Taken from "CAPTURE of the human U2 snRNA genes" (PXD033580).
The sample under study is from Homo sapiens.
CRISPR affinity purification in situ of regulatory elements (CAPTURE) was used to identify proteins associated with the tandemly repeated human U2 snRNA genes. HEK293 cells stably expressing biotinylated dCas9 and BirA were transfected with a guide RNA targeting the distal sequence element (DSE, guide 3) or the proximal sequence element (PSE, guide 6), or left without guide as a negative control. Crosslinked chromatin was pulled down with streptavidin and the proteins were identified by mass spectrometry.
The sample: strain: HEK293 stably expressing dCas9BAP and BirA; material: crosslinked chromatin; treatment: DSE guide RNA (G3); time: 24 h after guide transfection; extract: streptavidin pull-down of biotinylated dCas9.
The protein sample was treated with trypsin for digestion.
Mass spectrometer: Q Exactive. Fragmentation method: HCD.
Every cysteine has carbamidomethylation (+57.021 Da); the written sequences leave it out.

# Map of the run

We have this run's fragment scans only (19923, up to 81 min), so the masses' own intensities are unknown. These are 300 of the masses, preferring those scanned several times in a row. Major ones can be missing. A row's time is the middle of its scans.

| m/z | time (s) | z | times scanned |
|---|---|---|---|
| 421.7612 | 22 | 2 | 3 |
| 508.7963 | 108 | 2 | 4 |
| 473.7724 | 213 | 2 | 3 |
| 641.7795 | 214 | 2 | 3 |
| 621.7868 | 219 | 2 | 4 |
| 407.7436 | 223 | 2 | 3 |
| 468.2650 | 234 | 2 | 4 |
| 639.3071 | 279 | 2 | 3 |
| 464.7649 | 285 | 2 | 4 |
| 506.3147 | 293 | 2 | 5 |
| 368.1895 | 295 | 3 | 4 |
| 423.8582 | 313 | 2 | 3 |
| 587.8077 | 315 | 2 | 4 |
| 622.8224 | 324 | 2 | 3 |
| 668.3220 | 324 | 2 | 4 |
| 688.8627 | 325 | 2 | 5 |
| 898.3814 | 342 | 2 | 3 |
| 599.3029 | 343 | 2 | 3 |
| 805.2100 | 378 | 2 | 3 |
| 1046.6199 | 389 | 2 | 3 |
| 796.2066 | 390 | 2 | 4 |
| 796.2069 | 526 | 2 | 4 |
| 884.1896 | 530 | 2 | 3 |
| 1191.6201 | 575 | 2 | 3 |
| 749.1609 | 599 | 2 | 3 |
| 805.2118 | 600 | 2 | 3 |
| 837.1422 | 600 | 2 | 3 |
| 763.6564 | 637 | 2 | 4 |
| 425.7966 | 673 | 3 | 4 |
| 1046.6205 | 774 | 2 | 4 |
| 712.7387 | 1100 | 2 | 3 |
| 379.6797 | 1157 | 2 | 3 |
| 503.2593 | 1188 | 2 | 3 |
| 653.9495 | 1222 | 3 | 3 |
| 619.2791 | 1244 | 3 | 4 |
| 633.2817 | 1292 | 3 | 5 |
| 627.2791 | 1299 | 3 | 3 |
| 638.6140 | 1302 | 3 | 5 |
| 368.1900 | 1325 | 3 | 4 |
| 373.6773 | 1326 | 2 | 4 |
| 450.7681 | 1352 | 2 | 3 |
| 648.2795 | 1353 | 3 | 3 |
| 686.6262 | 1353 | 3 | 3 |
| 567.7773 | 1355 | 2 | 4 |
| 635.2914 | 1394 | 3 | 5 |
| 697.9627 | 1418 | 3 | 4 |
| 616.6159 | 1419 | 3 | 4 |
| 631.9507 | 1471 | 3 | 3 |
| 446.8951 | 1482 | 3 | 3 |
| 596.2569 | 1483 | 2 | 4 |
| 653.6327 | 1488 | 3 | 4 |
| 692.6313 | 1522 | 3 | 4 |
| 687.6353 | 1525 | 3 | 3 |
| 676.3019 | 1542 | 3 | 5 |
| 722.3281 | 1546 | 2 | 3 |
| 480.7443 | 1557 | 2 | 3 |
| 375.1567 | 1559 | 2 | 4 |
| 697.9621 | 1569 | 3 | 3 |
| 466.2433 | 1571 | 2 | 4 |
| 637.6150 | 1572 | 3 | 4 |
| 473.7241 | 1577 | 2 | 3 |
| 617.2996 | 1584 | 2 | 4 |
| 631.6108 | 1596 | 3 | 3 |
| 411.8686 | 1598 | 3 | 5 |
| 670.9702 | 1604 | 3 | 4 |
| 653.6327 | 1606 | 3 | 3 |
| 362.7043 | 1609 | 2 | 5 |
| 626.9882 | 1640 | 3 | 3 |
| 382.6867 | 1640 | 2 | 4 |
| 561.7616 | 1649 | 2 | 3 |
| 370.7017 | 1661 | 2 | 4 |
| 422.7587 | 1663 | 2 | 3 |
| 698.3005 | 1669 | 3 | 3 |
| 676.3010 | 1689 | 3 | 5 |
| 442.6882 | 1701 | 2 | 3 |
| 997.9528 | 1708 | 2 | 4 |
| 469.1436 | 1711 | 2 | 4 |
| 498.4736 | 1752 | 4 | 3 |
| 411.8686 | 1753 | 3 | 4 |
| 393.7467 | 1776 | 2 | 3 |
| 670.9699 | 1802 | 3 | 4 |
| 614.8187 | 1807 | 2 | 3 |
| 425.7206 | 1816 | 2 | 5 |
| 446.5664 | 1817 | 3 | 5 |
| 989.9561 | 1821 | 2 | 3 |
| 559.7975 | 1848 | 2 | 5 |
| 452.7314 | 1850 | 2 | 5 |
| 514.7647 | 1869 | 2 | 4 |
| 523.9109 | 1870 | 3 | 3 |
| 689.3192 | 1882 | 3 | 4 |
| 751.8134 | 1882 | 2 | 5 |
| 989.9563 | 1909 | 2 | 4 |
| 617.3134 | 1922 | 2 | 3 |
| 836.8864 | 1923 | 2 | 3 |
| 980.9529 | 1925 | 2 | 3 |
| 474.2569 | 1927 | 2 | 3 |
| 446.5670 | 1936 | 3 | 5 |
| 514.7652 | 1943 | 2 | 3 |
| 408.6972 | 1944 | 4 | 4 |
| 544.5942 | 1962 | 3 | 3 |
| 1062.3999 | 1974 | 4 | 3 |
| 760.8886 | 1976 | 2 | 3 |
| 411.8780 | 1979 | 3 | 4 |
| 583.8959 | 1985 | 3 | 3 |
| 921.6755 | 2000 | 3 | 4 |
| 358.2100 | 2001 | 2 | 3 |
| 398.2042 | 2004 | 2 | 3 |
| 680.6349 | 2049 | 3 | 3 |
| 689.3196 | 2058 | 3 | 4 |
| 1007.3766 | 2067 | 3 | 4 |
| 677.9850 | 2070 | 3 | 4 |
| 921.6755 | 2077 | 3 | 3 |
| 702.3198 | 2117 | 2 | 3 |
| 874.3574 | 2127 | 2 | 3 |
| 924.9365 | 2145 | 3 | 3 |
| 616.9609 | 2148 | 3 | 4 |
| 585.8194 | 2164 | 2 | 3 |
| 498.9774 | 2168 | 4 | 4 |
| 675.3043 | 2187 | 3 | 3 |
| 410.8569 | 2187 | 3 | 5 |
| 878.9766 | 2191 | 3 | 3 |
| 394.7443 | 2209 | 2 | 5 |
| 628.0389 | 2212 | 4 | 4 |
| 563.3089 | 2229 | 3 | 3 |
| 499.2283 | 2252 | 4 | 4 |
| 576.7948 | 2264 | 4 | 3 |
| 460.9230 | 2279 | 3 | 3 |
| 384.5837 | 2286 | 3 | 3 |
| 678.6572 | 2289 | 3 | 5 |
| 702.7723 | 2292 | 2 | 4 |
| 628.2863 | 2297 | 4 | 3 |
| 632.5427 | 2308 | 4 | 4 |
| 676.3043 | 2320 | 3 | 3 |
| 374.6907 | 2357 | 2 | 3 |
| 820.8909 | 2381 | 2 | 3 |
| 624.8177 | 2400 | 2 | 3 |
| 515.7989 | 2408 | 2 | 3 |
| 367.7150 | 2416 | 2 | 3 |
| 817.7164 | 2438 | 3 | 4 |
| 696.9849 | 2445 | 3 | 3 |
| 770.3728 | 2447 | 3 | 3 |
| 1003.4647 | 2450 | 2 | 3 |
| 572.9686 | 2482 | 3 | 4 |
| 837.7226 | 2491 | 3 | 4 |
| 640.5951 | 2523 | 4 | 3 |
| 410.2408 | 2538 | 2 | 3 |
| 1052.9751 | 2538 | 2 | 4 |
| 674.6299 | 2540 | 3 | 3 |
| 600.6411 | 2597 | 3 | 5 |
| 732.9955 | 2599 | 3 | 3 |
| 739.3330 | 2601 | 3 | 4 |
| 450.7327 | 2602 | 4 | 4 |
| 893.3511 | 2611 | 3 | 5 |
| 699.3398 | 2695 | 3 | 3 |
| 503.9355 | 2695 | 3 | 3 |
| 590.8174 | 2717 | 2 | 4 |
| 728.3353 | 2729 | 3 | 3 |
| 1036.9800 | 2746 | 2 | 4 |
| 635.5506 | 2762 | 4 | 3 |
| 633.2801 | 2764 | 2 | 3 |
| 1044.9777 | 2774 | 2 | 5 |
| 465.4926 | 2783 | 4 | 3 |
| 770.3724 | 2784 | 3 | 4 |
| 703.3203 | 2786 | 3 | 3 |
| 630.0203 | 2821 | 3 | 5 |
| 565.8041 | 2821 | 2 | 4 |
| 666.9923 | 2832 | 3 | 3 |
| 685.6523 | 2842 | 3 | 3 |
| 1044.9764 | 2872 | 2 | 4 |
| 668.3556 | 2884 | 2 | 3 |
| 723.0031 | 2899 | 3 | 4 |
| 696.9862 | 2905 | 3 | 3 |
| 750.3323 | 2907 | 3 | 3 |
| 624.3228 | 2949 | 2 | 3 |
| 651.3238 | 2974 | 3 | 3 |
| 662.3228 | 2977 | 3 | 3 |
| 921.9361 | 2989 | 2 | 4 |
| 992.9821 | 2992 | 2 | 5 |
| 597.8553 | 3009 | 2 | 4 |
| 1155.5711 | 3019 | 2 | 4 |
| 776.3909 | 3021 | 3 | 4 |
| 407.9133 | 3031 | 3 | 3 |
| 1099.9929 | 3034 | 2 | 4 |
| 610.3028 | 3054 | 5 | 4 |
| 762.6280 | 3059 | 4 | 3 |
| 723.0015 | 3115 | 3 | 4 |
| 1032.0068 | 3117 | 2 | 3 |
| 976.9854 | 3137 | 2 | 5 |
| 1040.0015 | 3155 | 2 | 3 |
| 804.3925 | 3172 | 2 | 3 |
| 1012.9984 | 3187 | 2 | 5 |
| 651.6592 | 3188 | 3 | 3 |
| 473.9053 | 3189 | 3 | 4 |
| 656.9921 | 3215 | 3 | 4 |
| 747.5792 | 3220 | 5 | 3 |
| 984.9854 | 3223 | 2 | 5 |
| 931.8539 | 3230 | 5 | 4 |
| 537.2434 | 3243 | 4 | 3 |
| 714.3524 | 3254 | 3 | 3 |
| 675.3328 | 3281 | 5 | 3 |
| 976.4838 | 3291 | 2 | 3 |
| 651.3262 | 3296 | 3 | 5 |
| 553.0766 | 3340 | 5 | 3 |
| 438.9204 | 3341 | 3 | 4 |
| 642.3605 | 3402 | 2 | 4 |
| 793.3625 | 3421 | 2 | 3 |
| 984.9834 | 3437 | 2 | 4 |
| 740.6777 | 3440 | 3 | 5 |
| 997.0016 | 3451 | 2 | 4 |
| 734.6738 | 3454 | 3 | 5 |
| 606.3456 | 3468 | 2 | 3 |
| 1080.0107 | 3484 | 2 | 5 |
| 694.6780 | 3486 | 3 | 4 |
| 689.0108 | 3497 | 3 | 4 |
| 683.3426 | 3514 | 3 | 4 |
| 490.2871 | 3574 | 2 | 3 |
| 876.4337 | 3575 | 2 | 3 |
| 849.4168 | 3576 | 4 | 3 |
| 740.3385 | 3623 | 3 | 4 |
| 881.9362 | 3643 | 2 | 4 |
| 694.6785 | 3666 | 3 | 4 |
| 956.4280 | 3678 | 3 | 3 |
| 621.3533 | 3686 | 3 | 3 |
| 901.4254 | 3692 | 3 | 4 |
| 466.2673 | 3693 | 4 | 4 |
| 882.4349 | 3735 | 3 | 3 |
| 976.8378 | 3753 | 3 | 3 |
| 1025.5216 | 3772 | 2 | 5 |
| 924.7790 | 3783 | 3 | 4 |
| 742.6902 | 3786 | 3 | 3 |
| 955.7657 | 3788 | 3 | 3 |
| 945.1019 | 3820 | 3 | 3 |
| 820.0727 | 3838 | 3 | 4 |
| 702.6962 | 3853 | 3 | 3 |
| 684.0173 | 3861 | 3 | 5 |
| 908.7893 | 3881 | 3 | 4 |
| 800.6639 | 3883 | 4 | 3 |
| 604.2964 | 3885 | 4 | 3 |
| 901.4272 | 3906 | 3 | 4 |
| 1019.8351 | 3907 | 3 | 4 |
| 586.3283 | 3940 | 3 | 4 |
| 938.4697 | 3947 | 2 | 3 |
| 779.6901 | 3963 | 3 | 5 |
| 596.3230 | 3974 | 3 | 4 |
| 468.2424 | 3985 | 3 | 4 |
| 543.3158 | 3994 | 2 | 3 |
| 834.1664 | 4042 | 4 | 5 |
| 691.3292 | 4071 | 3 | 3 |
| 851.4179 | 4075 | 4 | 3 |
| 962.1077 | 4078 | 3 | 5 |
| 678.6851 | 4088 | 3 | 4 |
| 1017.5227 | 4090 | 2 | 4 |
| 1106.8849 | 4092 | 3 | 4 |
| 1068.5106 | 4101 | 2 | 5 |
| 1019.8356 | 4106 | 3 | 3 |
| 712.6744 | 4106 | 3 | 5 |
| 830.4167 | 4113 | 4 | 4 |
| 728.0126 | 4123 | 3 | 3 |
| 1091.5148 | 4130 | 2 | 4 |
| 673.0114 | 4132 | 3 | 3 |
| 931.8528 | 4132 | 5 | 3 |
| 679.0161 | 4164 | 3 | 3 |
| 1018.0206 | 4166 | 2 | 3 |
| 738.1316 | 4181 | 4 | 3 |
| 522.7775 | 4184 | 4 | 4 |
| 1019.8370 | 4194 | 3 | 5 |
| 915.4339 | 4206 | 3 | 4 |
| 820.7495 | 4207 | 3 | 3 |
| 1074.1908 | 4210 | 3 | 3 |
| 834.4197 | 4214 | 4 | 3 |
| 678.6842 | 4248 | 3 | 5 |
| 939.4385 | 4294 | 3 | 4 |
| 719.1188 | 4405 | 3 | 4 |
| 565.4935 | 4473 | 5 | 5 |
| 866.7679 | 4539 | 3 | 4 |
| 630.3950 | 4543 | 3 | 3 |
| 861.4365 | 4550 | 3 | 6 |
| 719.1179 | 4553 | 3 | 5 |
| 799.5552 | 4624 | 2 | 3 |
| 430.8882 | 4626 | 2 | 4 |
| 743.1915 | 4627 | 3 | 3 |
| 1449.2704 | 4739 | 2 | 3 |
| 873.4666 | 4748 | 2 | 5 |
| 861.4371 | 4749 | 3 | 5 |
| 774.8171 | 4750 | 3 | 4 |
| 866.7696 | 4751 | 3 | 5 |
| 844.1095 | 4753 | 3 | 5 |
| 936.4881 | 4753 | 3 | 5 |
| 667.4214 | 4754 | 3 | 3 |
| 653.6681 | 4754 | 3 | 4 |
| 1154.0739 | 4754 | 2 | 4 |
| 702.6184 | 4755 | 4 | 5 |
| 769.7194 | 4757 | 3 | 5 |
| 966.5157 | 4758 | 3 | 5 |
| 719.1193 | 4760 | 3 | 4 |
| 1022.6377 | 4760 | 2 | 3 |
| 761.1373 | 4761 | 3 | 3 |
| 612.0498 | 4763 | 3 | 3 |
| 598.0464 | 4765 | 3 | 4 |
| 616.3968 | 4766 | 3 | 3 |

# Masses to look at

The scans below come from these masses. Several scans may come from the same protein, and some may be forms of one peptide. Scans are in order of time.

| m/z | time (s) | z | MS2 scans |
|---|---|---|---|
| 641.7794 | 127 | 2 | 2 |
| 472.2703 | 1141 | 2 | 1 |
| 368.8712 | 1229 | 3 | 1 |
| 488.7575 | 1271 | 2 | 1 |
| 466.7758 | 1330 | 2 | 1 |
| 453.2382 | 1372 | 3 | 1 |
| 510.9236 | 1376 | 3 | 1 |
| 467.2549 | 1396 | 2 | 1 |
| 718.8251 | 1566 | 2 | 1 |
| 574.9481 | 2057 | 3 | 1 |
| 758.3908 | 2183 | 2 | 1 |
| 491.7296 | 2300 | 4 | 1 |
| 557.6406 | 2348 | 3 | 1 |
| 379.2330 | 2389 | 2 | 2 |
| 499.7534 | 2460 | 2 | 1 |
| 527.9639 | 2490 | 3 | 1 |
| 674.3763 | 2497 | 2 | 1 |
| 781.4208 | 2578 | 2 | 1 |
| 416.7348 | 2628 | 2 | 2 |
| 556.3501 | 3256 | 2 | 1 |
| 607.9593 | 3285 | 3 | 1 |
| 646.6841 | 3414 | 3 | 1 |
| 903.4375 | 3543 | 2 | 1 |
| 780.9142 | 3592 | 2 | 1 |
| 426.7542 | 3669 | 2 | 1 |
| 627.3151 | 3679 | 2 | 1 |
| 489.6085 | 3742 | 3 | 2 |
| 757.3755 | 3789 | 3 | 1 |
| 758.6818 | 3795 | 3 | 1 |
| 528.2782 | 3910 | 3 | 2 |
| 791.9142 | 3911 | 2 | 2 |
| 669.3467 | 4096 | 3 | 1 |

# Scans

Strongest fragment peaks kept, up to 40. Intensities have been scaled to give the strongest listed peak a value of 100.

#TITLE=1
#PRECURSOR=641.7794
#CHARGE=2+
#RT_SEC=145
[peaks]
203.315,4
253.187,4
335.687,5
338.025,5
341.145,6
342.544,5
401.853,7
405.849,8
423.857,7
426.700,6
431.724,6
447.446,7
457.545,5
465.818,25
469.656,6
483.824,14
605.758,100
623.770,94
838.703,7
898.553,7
Sequences that fit: unidentified

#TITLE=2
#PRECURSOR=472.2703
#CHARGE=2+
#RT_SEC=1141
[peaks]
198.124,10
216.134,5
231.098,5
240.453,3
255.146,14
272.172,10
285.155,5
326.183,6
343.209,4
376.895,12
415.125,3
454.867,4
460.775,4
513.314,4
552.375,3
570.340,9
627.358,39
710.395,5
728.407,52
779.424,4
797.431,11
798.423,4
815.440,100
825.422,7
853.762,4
Sequences that fit:
* KSTIETHK: strong, 90%
Assignments:
627.36 → y5
710.40 → y6-H2O
728.41 → y6
779.42 → b7-H2O
797.43 → b7
815.44 → y7

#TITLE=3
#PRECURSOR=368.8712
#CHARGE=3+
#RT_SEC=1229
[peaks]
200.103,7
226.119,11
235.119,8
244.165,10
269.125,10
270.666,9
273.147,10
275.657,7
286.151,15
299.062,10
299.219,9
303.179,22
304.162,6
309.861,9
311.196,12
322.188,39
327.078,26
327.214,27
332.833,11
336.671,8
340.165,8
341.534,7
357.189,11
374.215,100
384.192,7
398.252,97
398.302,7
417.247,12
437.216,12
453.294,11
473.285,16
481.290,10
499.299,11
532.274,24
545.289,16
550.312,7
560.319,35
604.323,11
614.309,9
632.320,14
Sequences that fit:
* RVAAM(ox)SVAQR: very strong, 99%
Assignments:
200.10 → int(AQ)
273.15 → b5++
286.15 → y2-NH3
299.22 → a3
303.18 → y2
327.21 → b3
357.19 → y3-NH3
374.22 → y3
398.25 → b4
473.29 → y4
481.29 → b5-CH4SO
545.29 → b5
560.32 → y5
604.32 → a6
614.31 → b6-H2O
632.32 → b6

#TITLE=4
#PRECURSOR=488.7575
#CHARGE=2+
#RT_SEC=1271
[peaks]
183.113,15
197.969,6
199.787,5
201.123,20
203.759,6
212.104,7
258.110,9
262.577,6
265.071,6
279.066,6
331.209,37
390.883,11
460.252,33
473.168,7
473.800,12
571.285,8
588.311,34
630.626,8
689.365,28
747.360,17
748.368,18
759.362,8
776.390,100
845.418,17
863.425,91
Sequences that fit:
* LSSTQEGVR: very strong, 99%
Assignments:
183.11 → b2-H2O
201.12 → b2
258.11 → int(QE)
331.21 → y3
460.25 → y4
571.29 → y5-NH3
588.31 → y5
689.37 → y6
759.36 → y7-NH3
776.39 → y7
845.42 → y8-H2O
863.43 → y8

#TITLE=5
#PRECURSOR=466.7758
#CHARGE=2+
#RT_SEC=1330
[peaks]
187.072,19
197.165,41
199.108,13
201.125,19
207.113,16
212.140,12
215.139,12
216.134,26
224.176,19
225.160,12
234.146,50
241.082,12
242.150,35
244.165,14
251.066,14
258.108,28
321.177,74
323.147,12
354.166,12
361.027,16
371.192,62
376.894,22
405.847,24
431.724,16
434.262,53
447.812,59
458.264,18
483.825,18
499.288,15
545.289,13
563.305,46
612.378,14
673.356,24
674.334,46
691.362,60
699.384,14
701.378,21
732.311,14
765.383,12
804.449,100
Sequences that fit:
* KLQELSSK: very strong, 99%
Assignments:
201.13 → int(LS)
216.13 → y2-H2O
224.18 → b2-H2O
225.16 → b2-NH3
234.15 → y2
242.15 → int(LQ)
258.11 → int(QE)
321.18 → y3
371.19 → int(LQE)
434.26 → y4
458.26 → precursor-NH3++
499.29 → b4
545.29 → y5-H2O
563.31 → y5
612.38 → b5
673.36 → y6-H2O
674.33 → y6-NH3
691.36 → y6
804.45 → y7

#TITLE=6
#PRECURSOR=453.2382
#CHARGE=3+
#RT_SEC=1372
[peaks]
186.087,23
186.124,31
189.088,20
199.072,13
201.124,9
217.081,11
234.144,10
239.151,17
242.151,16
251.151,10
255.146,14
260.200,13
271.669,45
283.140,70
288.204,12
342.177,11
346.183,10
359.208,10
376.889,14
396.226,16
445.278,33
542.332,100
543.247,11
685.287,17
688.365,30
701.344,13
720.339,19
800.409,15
Sequences that fit:
* LQKDDTDPGQLK: strong, 90%
Assignments:
242.15 → b2
260.20 → y2
271.67 → y5++
283.14 → int(PGQ)
396.23 → int(PGQL)
445.28 → y4
542.33 → y5
701.34 → b6

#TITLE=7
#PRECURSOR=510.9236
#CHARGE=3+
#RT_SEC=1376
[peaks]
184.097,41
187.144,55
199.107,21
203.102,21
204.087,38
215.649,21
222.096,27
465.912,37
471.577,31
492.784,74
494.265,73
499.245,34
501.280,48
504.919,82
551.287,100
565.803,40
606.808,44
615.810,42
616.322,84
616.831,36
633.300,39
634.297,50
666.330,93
Sequences that fit:
* QATENAK(succ)EEVRR: weak, 40%
Assignments:
215.65 → y3++
494.27 → y7++
504.92 → precursor-H2O+++
551.29 → y8++
606.81 → y9-H2O++
615.81 → y9++
666.33 → y10++

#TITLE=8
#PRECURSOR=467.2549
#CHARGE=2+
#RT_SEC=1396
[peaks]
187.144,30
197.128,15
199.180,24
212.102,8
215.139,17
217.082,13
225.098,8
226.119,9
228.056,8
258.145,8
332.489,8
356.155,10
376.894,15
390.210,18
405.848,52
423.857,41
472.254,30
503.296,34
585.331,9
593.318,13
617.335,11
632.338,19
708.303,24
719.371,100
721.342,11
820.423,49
Sequences that fit:
* LTSEIQSR: very strong, 99%
Assignments:
187.14 → a2
197.13 → b2-H2O
215.14 → b2
217.08 → int(SE)
390.21 → y3
503.30 → y4
632.34 → y5
719.37 → y6
820.42 → y7

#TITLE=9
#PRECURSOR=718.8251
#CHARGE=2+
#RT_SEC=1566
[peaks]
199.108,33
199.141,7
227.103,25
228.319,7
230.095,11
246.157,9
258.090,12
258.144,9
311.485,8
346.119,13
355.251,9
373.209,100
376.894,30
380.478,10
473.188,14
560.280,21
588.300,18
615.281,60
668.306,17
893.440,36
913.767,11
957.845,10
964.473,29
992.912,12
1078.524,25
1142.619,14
Sequences that fit:
* TPCNAGTFSQPEK: strong, 90%
Assignments:
199.11 → b2
227.10 → int(PE)
230.10 → int(PC-CO)
258.09 → int(PC)
258.14 → y2-H2O
346.12 → int(CNA)
373.21 → y3
473.19 → b4
588.30 → y5
668.31 → y12++
893.44 → y8
964.47 → y9
1078.52 → y10

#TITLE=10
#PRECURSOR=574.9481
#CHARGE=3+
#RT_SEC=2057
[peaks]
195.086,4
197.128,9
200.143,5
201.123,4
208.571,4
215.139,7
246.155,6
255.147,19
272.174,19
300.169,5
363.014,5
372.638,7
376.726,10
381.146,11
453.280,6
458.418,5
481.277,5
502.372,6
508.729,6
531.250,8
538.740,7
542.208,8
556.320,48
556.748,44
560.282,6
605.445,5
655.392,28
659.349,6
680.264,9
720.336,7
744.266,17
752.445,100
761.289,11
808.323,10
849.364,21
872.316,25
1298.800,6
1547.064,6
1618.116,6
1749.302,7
Sequences that fit:
* M(ox)QEHSDQVPVGNIPR: very strong, 99%
Assignments:
197.13 → int(VP)
255.15 → y2-NH3
272.17 → y2
372.64 → b6++
376.73 → y7++
481.28 → int(PVGNI)
542.21 → b4
556.32 → y5
655.39 → y6
680.26 → b6-CH4SO
744.27 → b6
752.45 → y7
808.32 → b7-CH4SO
872.32 → b7

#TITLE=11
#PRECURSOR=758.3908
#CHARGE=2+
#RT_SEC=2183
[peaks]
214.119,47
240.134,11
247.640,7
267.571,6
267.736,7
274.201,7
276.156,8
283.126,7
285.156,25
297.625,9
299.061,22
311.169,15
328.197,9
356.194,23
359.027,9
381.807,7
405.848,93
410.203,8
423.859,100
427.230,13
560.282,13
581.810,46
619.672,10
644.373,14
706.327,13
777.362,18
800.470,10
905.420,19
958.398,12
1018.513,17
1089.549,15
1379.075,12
Sequences that fit:
* AAAAAAALQAK(succ)SDEK: strong, 90%
Assignments:
214.12 → b3
276.16 → y2
285.16 → b4
328.20 → a5
356.19 → b5
427.23 → b6
706.33 → y5
777.36 → y6
905.42 → y7
1018.51 → y8
1089.55 → y9

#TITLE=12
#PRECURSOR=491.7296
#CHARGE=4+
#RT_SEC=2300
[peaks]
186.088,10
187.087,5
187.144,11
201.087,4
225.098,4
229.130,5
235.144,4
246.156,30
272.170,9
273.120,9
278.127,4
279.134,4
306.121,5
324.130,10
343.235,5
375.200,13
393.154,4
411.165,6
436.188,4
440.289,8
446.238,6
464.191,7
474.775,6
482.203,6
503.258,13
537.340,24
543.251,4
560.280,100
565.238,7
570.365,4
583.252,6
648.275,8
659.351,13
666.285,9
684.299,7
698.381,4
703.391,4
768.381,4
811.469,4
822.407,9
Sequences that fit: unidentified

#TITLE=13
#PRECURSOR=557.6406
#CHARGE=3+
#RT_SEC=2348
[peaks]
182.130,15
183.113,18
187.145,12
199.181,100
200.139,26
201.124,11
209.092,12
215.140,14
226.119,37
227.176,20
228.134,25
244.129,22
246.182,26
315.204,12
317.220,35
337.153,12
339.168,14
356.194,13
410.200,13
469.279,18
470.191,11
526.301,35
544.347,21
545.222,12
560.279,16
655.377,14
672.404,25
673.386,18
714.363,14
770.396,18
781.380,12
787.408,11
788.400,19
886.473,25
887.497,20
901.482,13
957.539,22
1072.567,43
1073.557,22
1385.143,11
Sequences that fit:
* LLEDKN(deam)GEVQNLAVK: very strong, 98%
Assignments:
199.18 → a2
200.14 → int(VQ-CO)
227.18 → b2
228.13 → int(VQ)
244.13 → int(DK)
246.18 → y2
317.22 → y3
356.19 → int(QNL)
544.35 → y5
655.38 → y6-NH3
672.40 → y6
714.36 → b6
957.54 → y9
1072.57 → y10

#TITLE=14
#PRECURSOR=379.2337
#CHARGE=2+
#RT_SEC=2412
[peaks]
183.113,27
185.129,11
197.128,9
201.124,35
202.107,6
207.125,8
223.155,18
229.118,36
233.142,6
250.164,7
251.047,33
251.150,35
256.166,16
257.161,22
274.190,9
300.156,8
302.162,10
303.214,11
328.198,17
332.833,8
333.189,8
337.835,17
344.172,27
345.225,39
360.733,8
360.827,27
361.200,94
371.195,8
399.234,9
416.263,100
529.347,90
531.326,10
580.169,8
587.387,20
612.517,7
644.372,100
Sequences that fit:
* LDIAAVR: very strong, 99%
Assignments:
185.13 → int(IA)
201.12 → a2
229.12 → b2
256.17 → int(IAA)
257.16 → y2-NH3
274.19 → y2
300.16 → int(DIA)
328.20 → y3-NH3
345.23 → y3
371.20 → int(DIAA)
399.23 → y4-NH3
416.26 → y4
529.35 → y5
644.37 → y6

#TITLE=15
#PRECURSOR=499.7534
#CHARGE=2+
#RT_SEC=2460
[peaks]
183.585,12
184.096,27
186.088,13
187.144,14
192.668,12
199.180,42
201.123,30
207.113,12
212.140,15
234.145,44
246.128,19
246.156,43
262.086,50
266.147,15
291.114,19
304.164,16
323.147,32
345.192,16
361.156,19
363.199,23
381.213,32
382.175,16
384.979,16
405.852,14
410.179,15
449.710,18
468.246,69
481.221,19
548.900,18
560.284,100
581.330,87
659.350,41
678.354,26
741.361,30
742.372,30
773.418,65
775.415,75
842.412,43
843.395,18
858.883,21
Sequences that fit:
* GVTCLSFSK: very strong, 99%
Assignments:
234.15 → y2
361.16 → int(VTC)
363.20 → y3-H2O
381.21 → y3
468.25 → y4
581.33 → y5
741.36 → y6
842.41 → y7

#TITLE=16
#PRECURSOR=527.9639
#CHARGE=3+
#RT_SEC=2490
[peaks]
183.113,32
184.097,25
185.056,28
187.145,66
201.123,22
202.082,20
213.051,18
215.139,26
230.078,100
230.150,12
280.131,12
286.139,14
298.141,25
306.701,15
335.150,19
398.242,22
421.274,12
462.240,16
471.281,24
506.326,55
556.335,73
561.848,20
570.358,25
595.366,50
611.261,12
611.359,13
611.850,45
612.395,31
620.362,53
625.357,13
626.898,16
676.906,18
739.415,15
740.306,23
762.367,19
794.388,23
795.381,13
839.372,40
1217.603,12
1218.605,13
Sequences that fit:
* DNIQGITK(succ)PAIRR: weak, 40%
Assignments:
187.15 → int(IT-CO)
202.08 → a2
213.05 → b2-NH3
215.14 → int(IT)
230.08 → b2
306.70 → y5++
471.28 → y7++
556.34 → y9++
595.37 → y5-NH3
611.36 → y10-H2O++
611.85 → y10-NH3++
612.40 → y5
620.36 → y10++
676.91 → y11++

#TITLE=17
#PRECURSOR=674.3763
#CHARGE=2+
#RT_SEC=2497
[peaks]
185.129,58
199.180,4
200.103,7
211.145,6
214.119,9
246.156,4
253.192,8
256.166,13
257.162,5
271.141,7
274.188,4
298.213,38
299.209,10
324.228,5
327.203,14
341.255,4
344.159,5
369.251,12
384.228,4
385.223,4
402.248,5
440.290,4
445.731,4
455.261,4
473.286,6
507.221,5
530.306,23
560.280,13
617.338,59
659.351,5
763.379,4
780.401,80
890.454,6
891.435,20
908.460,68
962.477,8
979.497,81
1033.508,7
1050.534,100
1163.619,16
Sequences that fit:
* ALIAAQYSGAQVR: very strong, 99%
Assignments:
185.13 → b2
200.10 → int(AQ)
256.17 → int(IAA)
257.16 → y2-NH3
271.14 → int(AAQ)
274.19 → y2
298.21 → b3
341.26 → a4
344.16 → int(SGAQ)
369.25 → b4
385.22 → y3-NH3
402.25 → y3
440.29 → b5
445.73 → y8-H2O++
473.29 → y4
530.31 → y5
617.34 → y6
763.38 → y7-NH3
780.40 → y7
890.45 → y8-H2O
891.44 → y8-NH3
908.46 → y8
962.48 → y9-NH3
979.50 → y9
1033.51 → y10-NH3
1050.53 → y10
1163.62 → y11

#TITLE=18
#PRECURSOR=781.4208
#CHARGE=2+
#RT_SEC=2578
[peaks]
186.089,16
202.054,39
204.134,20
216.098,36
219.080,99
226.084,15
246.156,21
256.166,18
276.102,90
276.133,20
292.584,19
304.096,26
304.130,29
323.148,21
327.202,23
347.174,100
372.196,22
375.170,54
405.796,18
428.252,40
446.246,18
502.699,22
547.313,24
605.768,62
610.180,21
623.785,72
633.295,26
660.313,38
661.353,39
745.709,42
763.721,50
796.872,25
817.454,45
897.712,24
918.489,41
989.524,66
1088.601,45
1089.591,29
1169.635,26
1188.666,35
Sequences that fit:
* AM(ox)GVVVATGVNTEIGK: very strong, 99%
Assignments:
204.13 → y2
219.08 → b2
256.17 → int(GVV)
276.10 → b3
304.13 → int(M(ox)GV)
347.17 → a4
375.17 → b4
428.25 → y4-H2O
547.31 → y5
661.35 → y6
817.45 → y8
918.49 → y9
989.52 → y10
1088.60 → y11

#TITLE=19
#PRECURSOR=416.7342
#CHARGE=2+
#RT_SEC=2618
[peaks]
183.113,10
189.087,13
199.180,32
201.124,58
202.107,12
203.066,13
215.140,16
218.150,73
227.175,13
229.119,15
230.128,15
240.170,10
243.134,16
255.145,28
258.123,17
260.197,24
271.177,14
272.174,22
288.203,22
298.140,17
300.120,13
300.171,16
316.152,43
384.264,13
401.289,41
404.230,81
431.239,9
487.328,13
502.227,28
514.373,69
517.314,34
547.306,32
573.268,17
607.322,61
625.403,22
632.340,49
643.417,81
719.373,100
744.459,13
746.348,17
Sequences that fit:
* LSDIWAK: strong, 85%
Assignments:
183.11 → b2-H2O
201.12 → b2
218.15 → y2
298.14 → b3-H2O
316.15 → b3
404.23 → y3
502.23 → int(SDIW)
517.31 → y4
632.34 → y5
719.37 → y6

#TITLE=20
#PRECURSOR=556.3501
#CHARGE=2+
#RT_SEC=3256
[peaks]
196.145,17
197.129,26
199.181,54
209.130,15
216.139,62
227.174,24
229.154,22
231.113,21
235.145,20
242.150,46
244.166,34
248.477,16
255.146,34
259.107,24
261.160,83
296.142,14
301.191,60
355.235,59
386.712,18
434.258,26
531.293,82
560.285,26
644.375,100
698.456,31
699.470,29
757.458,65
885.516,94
Sequences that fit:
* IIQLLGTTPR: strong, 90%
Assignments:
199.18 → a2
227.17 → b2
242.15 → int(IQ)
255.15 → y2-NH3
355.24 → b3
434.26 → y8-H2O++
531.29 → y5
644.38 → y6
757.46 → y7
885.52 → y8

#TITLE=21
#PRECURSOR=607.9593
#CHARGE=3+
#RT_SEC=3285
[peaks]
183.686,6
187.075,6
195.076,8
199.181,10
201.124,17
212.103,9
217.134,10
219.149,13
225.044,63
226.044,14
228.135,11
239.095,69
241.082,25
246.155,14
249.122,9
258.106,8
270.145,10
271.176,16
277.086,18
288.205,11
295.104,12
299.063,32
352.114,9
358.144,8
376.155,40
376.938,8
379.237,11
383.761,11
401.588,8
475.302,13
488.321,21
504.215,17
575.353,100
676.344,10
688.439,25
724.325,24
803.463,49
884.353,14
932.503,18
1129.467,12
Sequences that fit:
* M(ox)EVQEQEEDISSLIR: very strong, 99%
Assignments:
201.12 → int(IS)
228.14 → int(VQ)
271.18 → y2-NH3
277.09 → b2
288.21 → y2
358.14 → b3-H2O
376.16 → b3
488.32 → y4
504.22 → b4
575.35 → y5
688.44 → y6
803.46 → y7
932.50 → y8

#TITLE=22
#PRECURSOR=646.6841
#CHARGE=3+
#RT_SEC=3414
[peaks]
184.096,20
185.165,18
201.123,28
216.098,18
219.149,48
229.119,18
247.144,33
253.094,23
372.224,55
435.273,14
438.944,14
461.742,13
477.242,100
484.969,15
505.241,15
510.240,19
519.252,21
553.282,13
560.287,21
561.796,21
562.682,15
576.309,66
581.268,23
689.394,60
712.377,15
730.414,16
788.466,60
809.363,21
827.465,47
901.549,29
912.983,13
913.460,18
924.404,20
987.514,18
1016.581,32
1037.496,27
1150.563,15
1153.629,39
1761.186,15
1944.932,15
Sequences that fit:
* LDK(succ)SQIHDIVLVGGSTR: moderate, 80%
Assignments:
201.12 → a2
216.10 → int(SQ)
229.12 → b2
253.09 → int(HD)
461.74 → b7++
477.24 → y5
510.24 → b8-H2O++
519.25 → b8++
576.31 → y6
689.39 → y7
788.47 → y8
901.55 → y9
912.98 → y16++
1016.58 → y10
1037.50 → b8
1150.56 → b9
1153.63 → y11

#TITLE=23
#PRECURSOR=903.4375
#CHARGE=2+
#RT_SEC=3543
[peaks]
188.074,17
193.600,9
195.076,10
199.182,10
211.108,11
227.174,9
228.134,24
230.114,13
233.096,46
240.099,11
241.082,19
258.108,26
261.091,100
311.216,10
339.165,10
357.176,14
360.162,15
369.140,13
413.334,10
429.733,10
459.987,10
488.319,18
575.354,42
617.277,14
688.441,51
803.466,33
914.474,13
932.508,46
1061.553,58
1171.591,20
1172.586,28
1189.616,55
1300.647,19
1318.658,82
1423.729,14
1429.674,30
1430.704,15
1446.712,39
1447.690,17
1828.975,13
Relative to scan 21, the neutral mass is about 16.00 Da lighter. The peaks in common include scan 21's y4, y5, y6, y7 and y8. Moved by the same mass: scan 21's b2 to 261.09, b3 to 360.16.
Sequences that fit:
* MEVQEQEEDISSLIR: very strong, 99%
Assignments:
228.13 → int(VQ)
230.11 → int(QE-CO)
233.10 → a2
240.10 → int(QE-H2O)
258.11 → int(QE)
261.09 → b2
357.18 → int(EVQ)
360.16 → b3
488.32 → y4
575.35 → y5
688.44 → y6
803.47 → y7
932.51 → y8
1061.55 → y9
1171.59 → y10-H2O
1172.59 → y10-NH3
1189.62 → y10
1300.65 → y11-H2O
1318.66 → y11
1429.67 → y12-NH3
1446.71 → y12

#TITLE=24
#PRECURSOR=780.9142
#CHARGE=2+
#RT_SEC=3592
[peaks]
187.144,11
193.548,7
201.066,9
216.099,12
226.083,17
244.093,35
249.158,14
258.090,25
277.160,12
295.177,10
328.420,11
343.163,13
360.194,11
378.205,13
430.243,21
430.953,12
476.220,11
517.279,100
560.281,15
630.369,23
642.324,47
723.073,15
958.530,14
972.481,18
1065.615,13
Sequences that fit:
* ENVIM(ox)SQILPCIK: strong, 90%
Assignments:
216.10 → a2
226.08 → b2-H2O
244.09 → b2
258.09 → int(PC)
343.16 → b3
360.19 → int(VIM(ox))
476.22 → int(IM(ox)SQ)
517.28 → y4
630.37 → y5
958.53 → y8

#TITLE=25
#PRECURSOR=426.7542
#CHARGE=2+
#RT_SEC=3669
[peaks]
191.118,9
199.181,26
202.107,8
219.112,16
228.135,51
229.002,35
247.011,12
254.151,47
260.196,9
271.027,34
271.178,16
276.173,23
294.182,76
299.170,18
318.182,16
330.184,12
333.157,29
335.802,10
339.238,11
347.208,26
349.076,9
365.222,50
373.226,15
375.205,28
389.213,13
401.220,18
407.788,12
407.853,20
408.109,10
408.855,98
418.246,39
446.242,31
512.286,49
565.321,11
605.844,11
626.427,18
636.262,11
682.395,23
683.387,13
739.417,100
Sequences that fit:
* IGGIFAFK: very strong, 99%
Assignments:
228.14 → b3
276.17 → y2-H2O
294.18 → y2
318.18 → int(GIF)
347.21 → y3-H2O
365.22 → y3
375.21 → int(GGIF)
418.25 → precursor-NH3++
512.29 → y4
682.40 → y6
739.42 → y7

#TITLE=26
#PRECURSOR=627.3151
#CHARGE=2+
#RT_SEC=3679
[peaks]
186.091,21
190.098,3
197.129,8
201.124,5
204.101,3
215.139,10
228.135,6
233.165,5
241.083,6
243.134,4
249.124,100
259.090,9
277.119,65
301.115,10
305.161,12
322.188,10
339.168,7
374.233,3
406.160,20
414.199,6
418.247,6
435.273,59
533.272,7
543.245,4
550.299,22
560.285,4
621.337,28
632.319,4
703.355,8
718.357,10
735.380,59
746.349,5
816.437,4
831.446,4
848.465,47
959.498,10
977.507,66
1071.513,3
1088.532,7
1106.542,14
Sequences that fit:
* FEELNADLFR: very strong, 99%
Assignments:
215.14 → int(EL-CO)
228.14 → int(LN)
241.08 → int(EE-H2O)
243.13 → int(EL)
249.12 → a2
259.09 → int(EE)
277.12 → b2
301.12 → int(NAD)
305.16 → y2-NH3
322.19 → y2
406.16 → b3
414.20 → int(LNAD)
418.25 → y3-NH3
435.27 → y3
533.27 → y4-NH3
550.30 → y4
621.34 → y5
718.36 → y6-NH3
735.38 → y6
848.47 → y7
959.50 → y8-H2O
977.51 → y8
1088.53 → y9-H2O
1106.54 → y9

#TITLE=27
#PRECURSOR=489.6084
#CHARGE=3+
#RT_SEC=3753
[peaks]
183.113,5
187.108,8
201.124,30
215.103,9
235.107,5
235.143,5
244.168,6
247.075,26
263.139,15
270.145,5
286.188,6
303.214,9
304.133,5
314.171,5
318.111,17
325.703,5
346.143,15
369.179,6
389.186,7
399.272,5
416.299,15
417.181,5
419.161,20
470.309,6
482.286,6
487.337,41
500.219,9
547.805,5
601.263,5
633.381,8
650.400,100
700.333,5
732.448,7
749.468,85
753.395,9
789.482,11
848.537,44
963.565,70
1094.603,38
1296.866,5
Sequences that fit:
* TVTAMDVVYALKR: very strong, 99%
Assignments:
183.11 → b2-H2O
187.11 → int(DV-CO)
201.12 → b2
215.10 → int(DV)
235.11 → int(YA)
235.14 → int(VY-CO)
247.08 → int(MD)
263.14 → int(VY)
286.19 → y2-NH3
303.21 → y2
304.13 → int(TAM)
314.17 → int(DVV)
318.11 → int(AMD)
325.70 → y5++
346.14 → int(MDV)
399.27 → y3-NH3
416.30 → y3
417.18 → int(AMDV)
419.16 → int(TAMD)
470.31 → y4-NH3
482.29 → y8++
487.34 → y4
547.81 → y9++
601.26 → b6-H2O
650.40 → y5
700.33 → b7-H2O
732.45 → y6-NH3
749.47 → y6
848.54 → y7
963.57 → y8
1094.60 → y9

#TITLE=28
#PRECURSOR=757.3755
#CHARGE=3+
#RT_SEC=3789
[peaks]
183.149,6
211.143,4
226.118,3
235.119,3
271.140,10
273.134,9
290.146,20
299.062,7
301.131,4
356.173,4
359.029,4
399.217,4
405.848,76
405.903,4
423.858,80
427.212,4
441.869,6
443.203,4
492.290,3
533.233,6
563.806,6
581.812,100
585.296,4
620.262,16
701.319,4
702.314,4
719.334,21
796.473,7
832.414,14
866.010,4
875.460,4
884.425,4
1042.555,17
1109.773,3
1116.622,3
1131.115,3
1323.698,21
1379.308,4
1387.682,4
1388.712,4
Sequences that fit:
* GVNWAAFHPTM(ox)PLIVSGADDR: strong, 90%
Assignments:
271.14 → b3
290.15 → y2
356.17 → int(AFH)
427.21 → int(AAFH)
443.20 → int(NWAA)
533.23 → y5
620.26 → y6
701.32 → y7-H2O
702.31 → y7-NH3
719.33 → y7
832.41 → y8
1042.56 → y10
1323.70 → y13-CH4SO
1387.68 → y13

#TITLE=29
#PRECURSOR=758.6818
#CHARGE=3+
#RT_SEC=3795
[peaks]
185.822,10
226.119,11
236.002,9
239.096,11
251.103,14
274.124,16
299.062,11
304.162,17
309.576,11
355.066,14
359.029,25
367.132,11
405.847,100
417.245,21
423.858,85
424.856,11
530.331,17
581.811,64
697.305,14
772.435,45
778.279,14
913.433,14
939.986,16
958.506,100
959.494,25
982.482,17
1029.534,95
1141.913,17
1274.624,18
Sequences that fit:
* LCYDAFTENMAGENQLLER: strong, 90%
Assignments:
274.12 → b2
304.16 → y2
417.25 → y3
530.33 → y4
772.44 → y6
958.51 → y8
1029.53 → y9
1274.62 → y11

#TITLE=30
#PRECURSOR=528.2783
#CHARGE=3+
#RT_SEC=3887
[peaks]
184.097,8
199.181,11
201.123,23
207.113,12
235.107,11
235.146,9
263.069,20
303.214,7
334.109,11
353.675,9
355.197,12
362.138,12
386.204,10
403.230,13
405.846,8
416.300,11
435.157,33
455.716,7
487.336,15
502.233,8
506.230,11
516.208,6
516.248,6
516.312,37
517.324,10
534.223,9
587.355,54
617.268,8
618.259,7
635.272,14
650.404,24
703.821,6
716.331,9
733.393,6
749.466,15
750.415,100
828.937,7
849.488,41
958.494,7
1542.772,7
Sequences that fit:
* TVTAM(ox)DVVYALK(succ)R: strong, 90%
Assignments:
201.12 → b2
207.11 → int(YA-CO)
235.11 → int(YA)
263.07 → int(M(ox)D)
334.11 → int(AM(ox)D)
355.20 → b4-H2O
362.14 → int(M(ox)DV)
386.20 → y2-NH3
403.23 → y2
435.16 → int(TAM(ox)D)
502.23 → b5-H2O
516.31 → y3
587.36 → y4
617.27 → b6-H2O
635.27 → b6
716.33 → b7-H2O
733.39 → y5-NH3
750.42 → y5
849.49 → y6

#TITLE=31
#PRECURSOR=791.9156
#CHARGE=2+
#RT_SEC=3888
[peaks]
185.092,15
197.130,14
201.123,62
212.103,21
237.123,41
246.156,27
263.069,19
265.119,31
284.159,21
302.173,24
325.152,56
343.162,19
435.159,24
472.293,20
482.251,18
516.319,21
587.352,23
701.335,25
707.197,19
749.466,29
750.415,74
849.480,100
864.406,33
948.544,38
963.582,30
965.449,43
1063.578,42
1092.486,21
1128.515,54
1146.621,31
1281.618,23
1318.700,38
The same neutral mass as scan 30, in a different charge state and at about the same time. Shared peaks include that scan's b2, y3, y4, y5 and y6.
Sequences that fit:
* TVTAM(ox)DVVYALK(succ)R: strong, 90%
Assignments:
201.12 → b2
284.16 → b3-H2O
302.17 → b3
516.32 → y3
587.35 → y4
750.42 → y5
849.48 → y6
948.54 → y7
1063.58 → y8
1146.62 → y9-CH4SO
1318.70 → y11-CH4SO

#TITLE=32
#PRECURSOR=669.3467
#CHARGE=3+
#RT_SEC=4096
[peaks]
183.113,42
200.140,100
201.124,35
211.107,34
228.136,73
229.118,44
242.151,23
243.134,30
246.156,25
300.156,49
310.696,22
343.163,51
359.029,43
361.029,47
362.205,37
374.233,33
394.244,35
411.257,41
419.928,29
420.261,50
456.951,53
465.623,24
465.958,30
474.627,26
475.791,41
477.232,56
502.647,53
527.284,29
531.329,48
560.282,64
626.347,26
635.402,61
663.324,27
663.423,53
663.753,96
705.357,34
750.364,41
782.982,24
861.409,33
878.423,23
Sequences that fit:
* NLDLAVLELM(ox)QSSVDNTK: very strong, 99%
Assignments:
200.14 → a2
211.11 → b2-NH3
228.14 → b2
300.16 → int(DLA)
343.16 → b3
362.21 → y3
477.23 → y4
527.28 → b5
626.35 → b6
663.32 → y6
750.36 → y7
861.41 → y8-NH3
878.42 → y8

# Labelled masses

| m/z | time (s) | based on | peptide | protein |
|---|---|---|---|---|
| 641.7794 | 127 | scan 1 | unassigned | - |
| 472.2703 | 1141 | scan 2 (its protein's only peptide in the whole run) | KSTIETHK | ZNF611 (rests on one peptide) |
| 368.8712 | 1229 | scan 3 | RVAAM(ox)SVAQR | DHX15 |
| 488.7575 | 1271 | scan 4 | LSSTQEGVR | ECPAS |
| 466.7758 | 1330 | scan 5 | KLQELSSK | FASN |
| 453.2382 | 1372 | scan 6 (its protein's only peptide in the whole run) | LQKDDTDPGQLK | ORC5 (rests on one peptide) |
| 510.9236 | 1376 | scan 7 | QATENAK(succ)EEVRR (only a guess) | EEF1G, if the peptide is right |
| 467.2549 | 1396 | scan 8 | LTSEIQSR | NAA25 |
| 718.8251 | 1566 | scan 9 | TPCNAGTFSQPEK | BUB3 |
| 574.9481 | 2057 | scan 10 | M(ox)QEHSDQVPVGNIPR | MCM7 |
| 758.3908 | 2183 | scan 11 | AAAAAAALQAK(succ)SDEK | RPL4 |
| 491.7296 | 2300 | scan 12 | unassigned | - |
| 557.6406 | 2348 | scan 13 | LLEDKN(deam)GEVQNLAVK | CAND1 (or a close relative) |
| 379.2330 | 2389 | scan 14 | LDIAAVR | MSH2 |
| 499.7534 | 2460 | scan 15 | GVTCLSFSK | SMU1 |
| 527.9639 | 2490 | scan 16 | DNIQGITK(succ)PAIRR (only a guess) | H4C1, if the peptide is right |
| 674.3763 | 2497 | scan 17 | ALIAAQYSGAQVR | EEF1G |
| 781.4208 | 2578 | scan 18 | AM(ox)GVVVATGVNTEIGK | ATP2A2 |
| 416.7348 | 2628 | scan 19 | LSDIWAK | DHCR7 |
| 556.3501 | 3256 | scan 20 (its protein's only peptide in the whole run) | IIQLLGTTPR | FOCAD (rests on one peptide) |
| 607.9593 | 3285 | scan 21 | M(ox)EVQEQEEDISSLIR | PRKDC |
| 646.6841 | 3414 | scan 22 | LDK(succ)SQIHDIVLVGGSTR (uncertain) | HSPA8, if the peptide is right |
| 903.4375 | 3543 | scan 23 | MEVQEQEEDISSLIR | PRKDC |
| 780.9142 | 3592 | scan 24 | ENVIM(ox)SQILPCIK | PPP2R1A |
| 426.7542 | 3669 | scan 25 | IGGIFAFK | SCP2 |
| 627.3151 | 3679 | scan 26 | FEELNADLFR | HSPA8 (or a close relative) |
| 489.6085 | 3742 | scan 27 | TVTAMDVVYALKR | H4C1 |
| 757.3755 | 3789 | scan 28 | GVNWAAFHPTM(ox)PLIVSGADDR | COPA |
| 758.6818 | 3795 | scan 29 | LCYDAFTENMAGENQLLER | PRKDC |
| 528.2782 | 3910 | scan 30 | TVTAM(ox)DVVYALK(succ)R | H4C1 |
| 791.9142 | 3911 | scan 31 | TVTAM(ox)DVVYALK(succ)R | H4C1 |
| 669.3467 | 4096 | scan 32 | NLDLAVLELM(ox)QSSVDNTK | PRKDC |

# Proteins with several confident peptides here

- Scans 21, 23, 29 and 32: 3 peptides of DNA-dependent protein kinase catalytic subunit (PRKDC, P78527). These scans cover residues 1574-1591, 1918-1936 and 3218-3232 of its 4128 residues.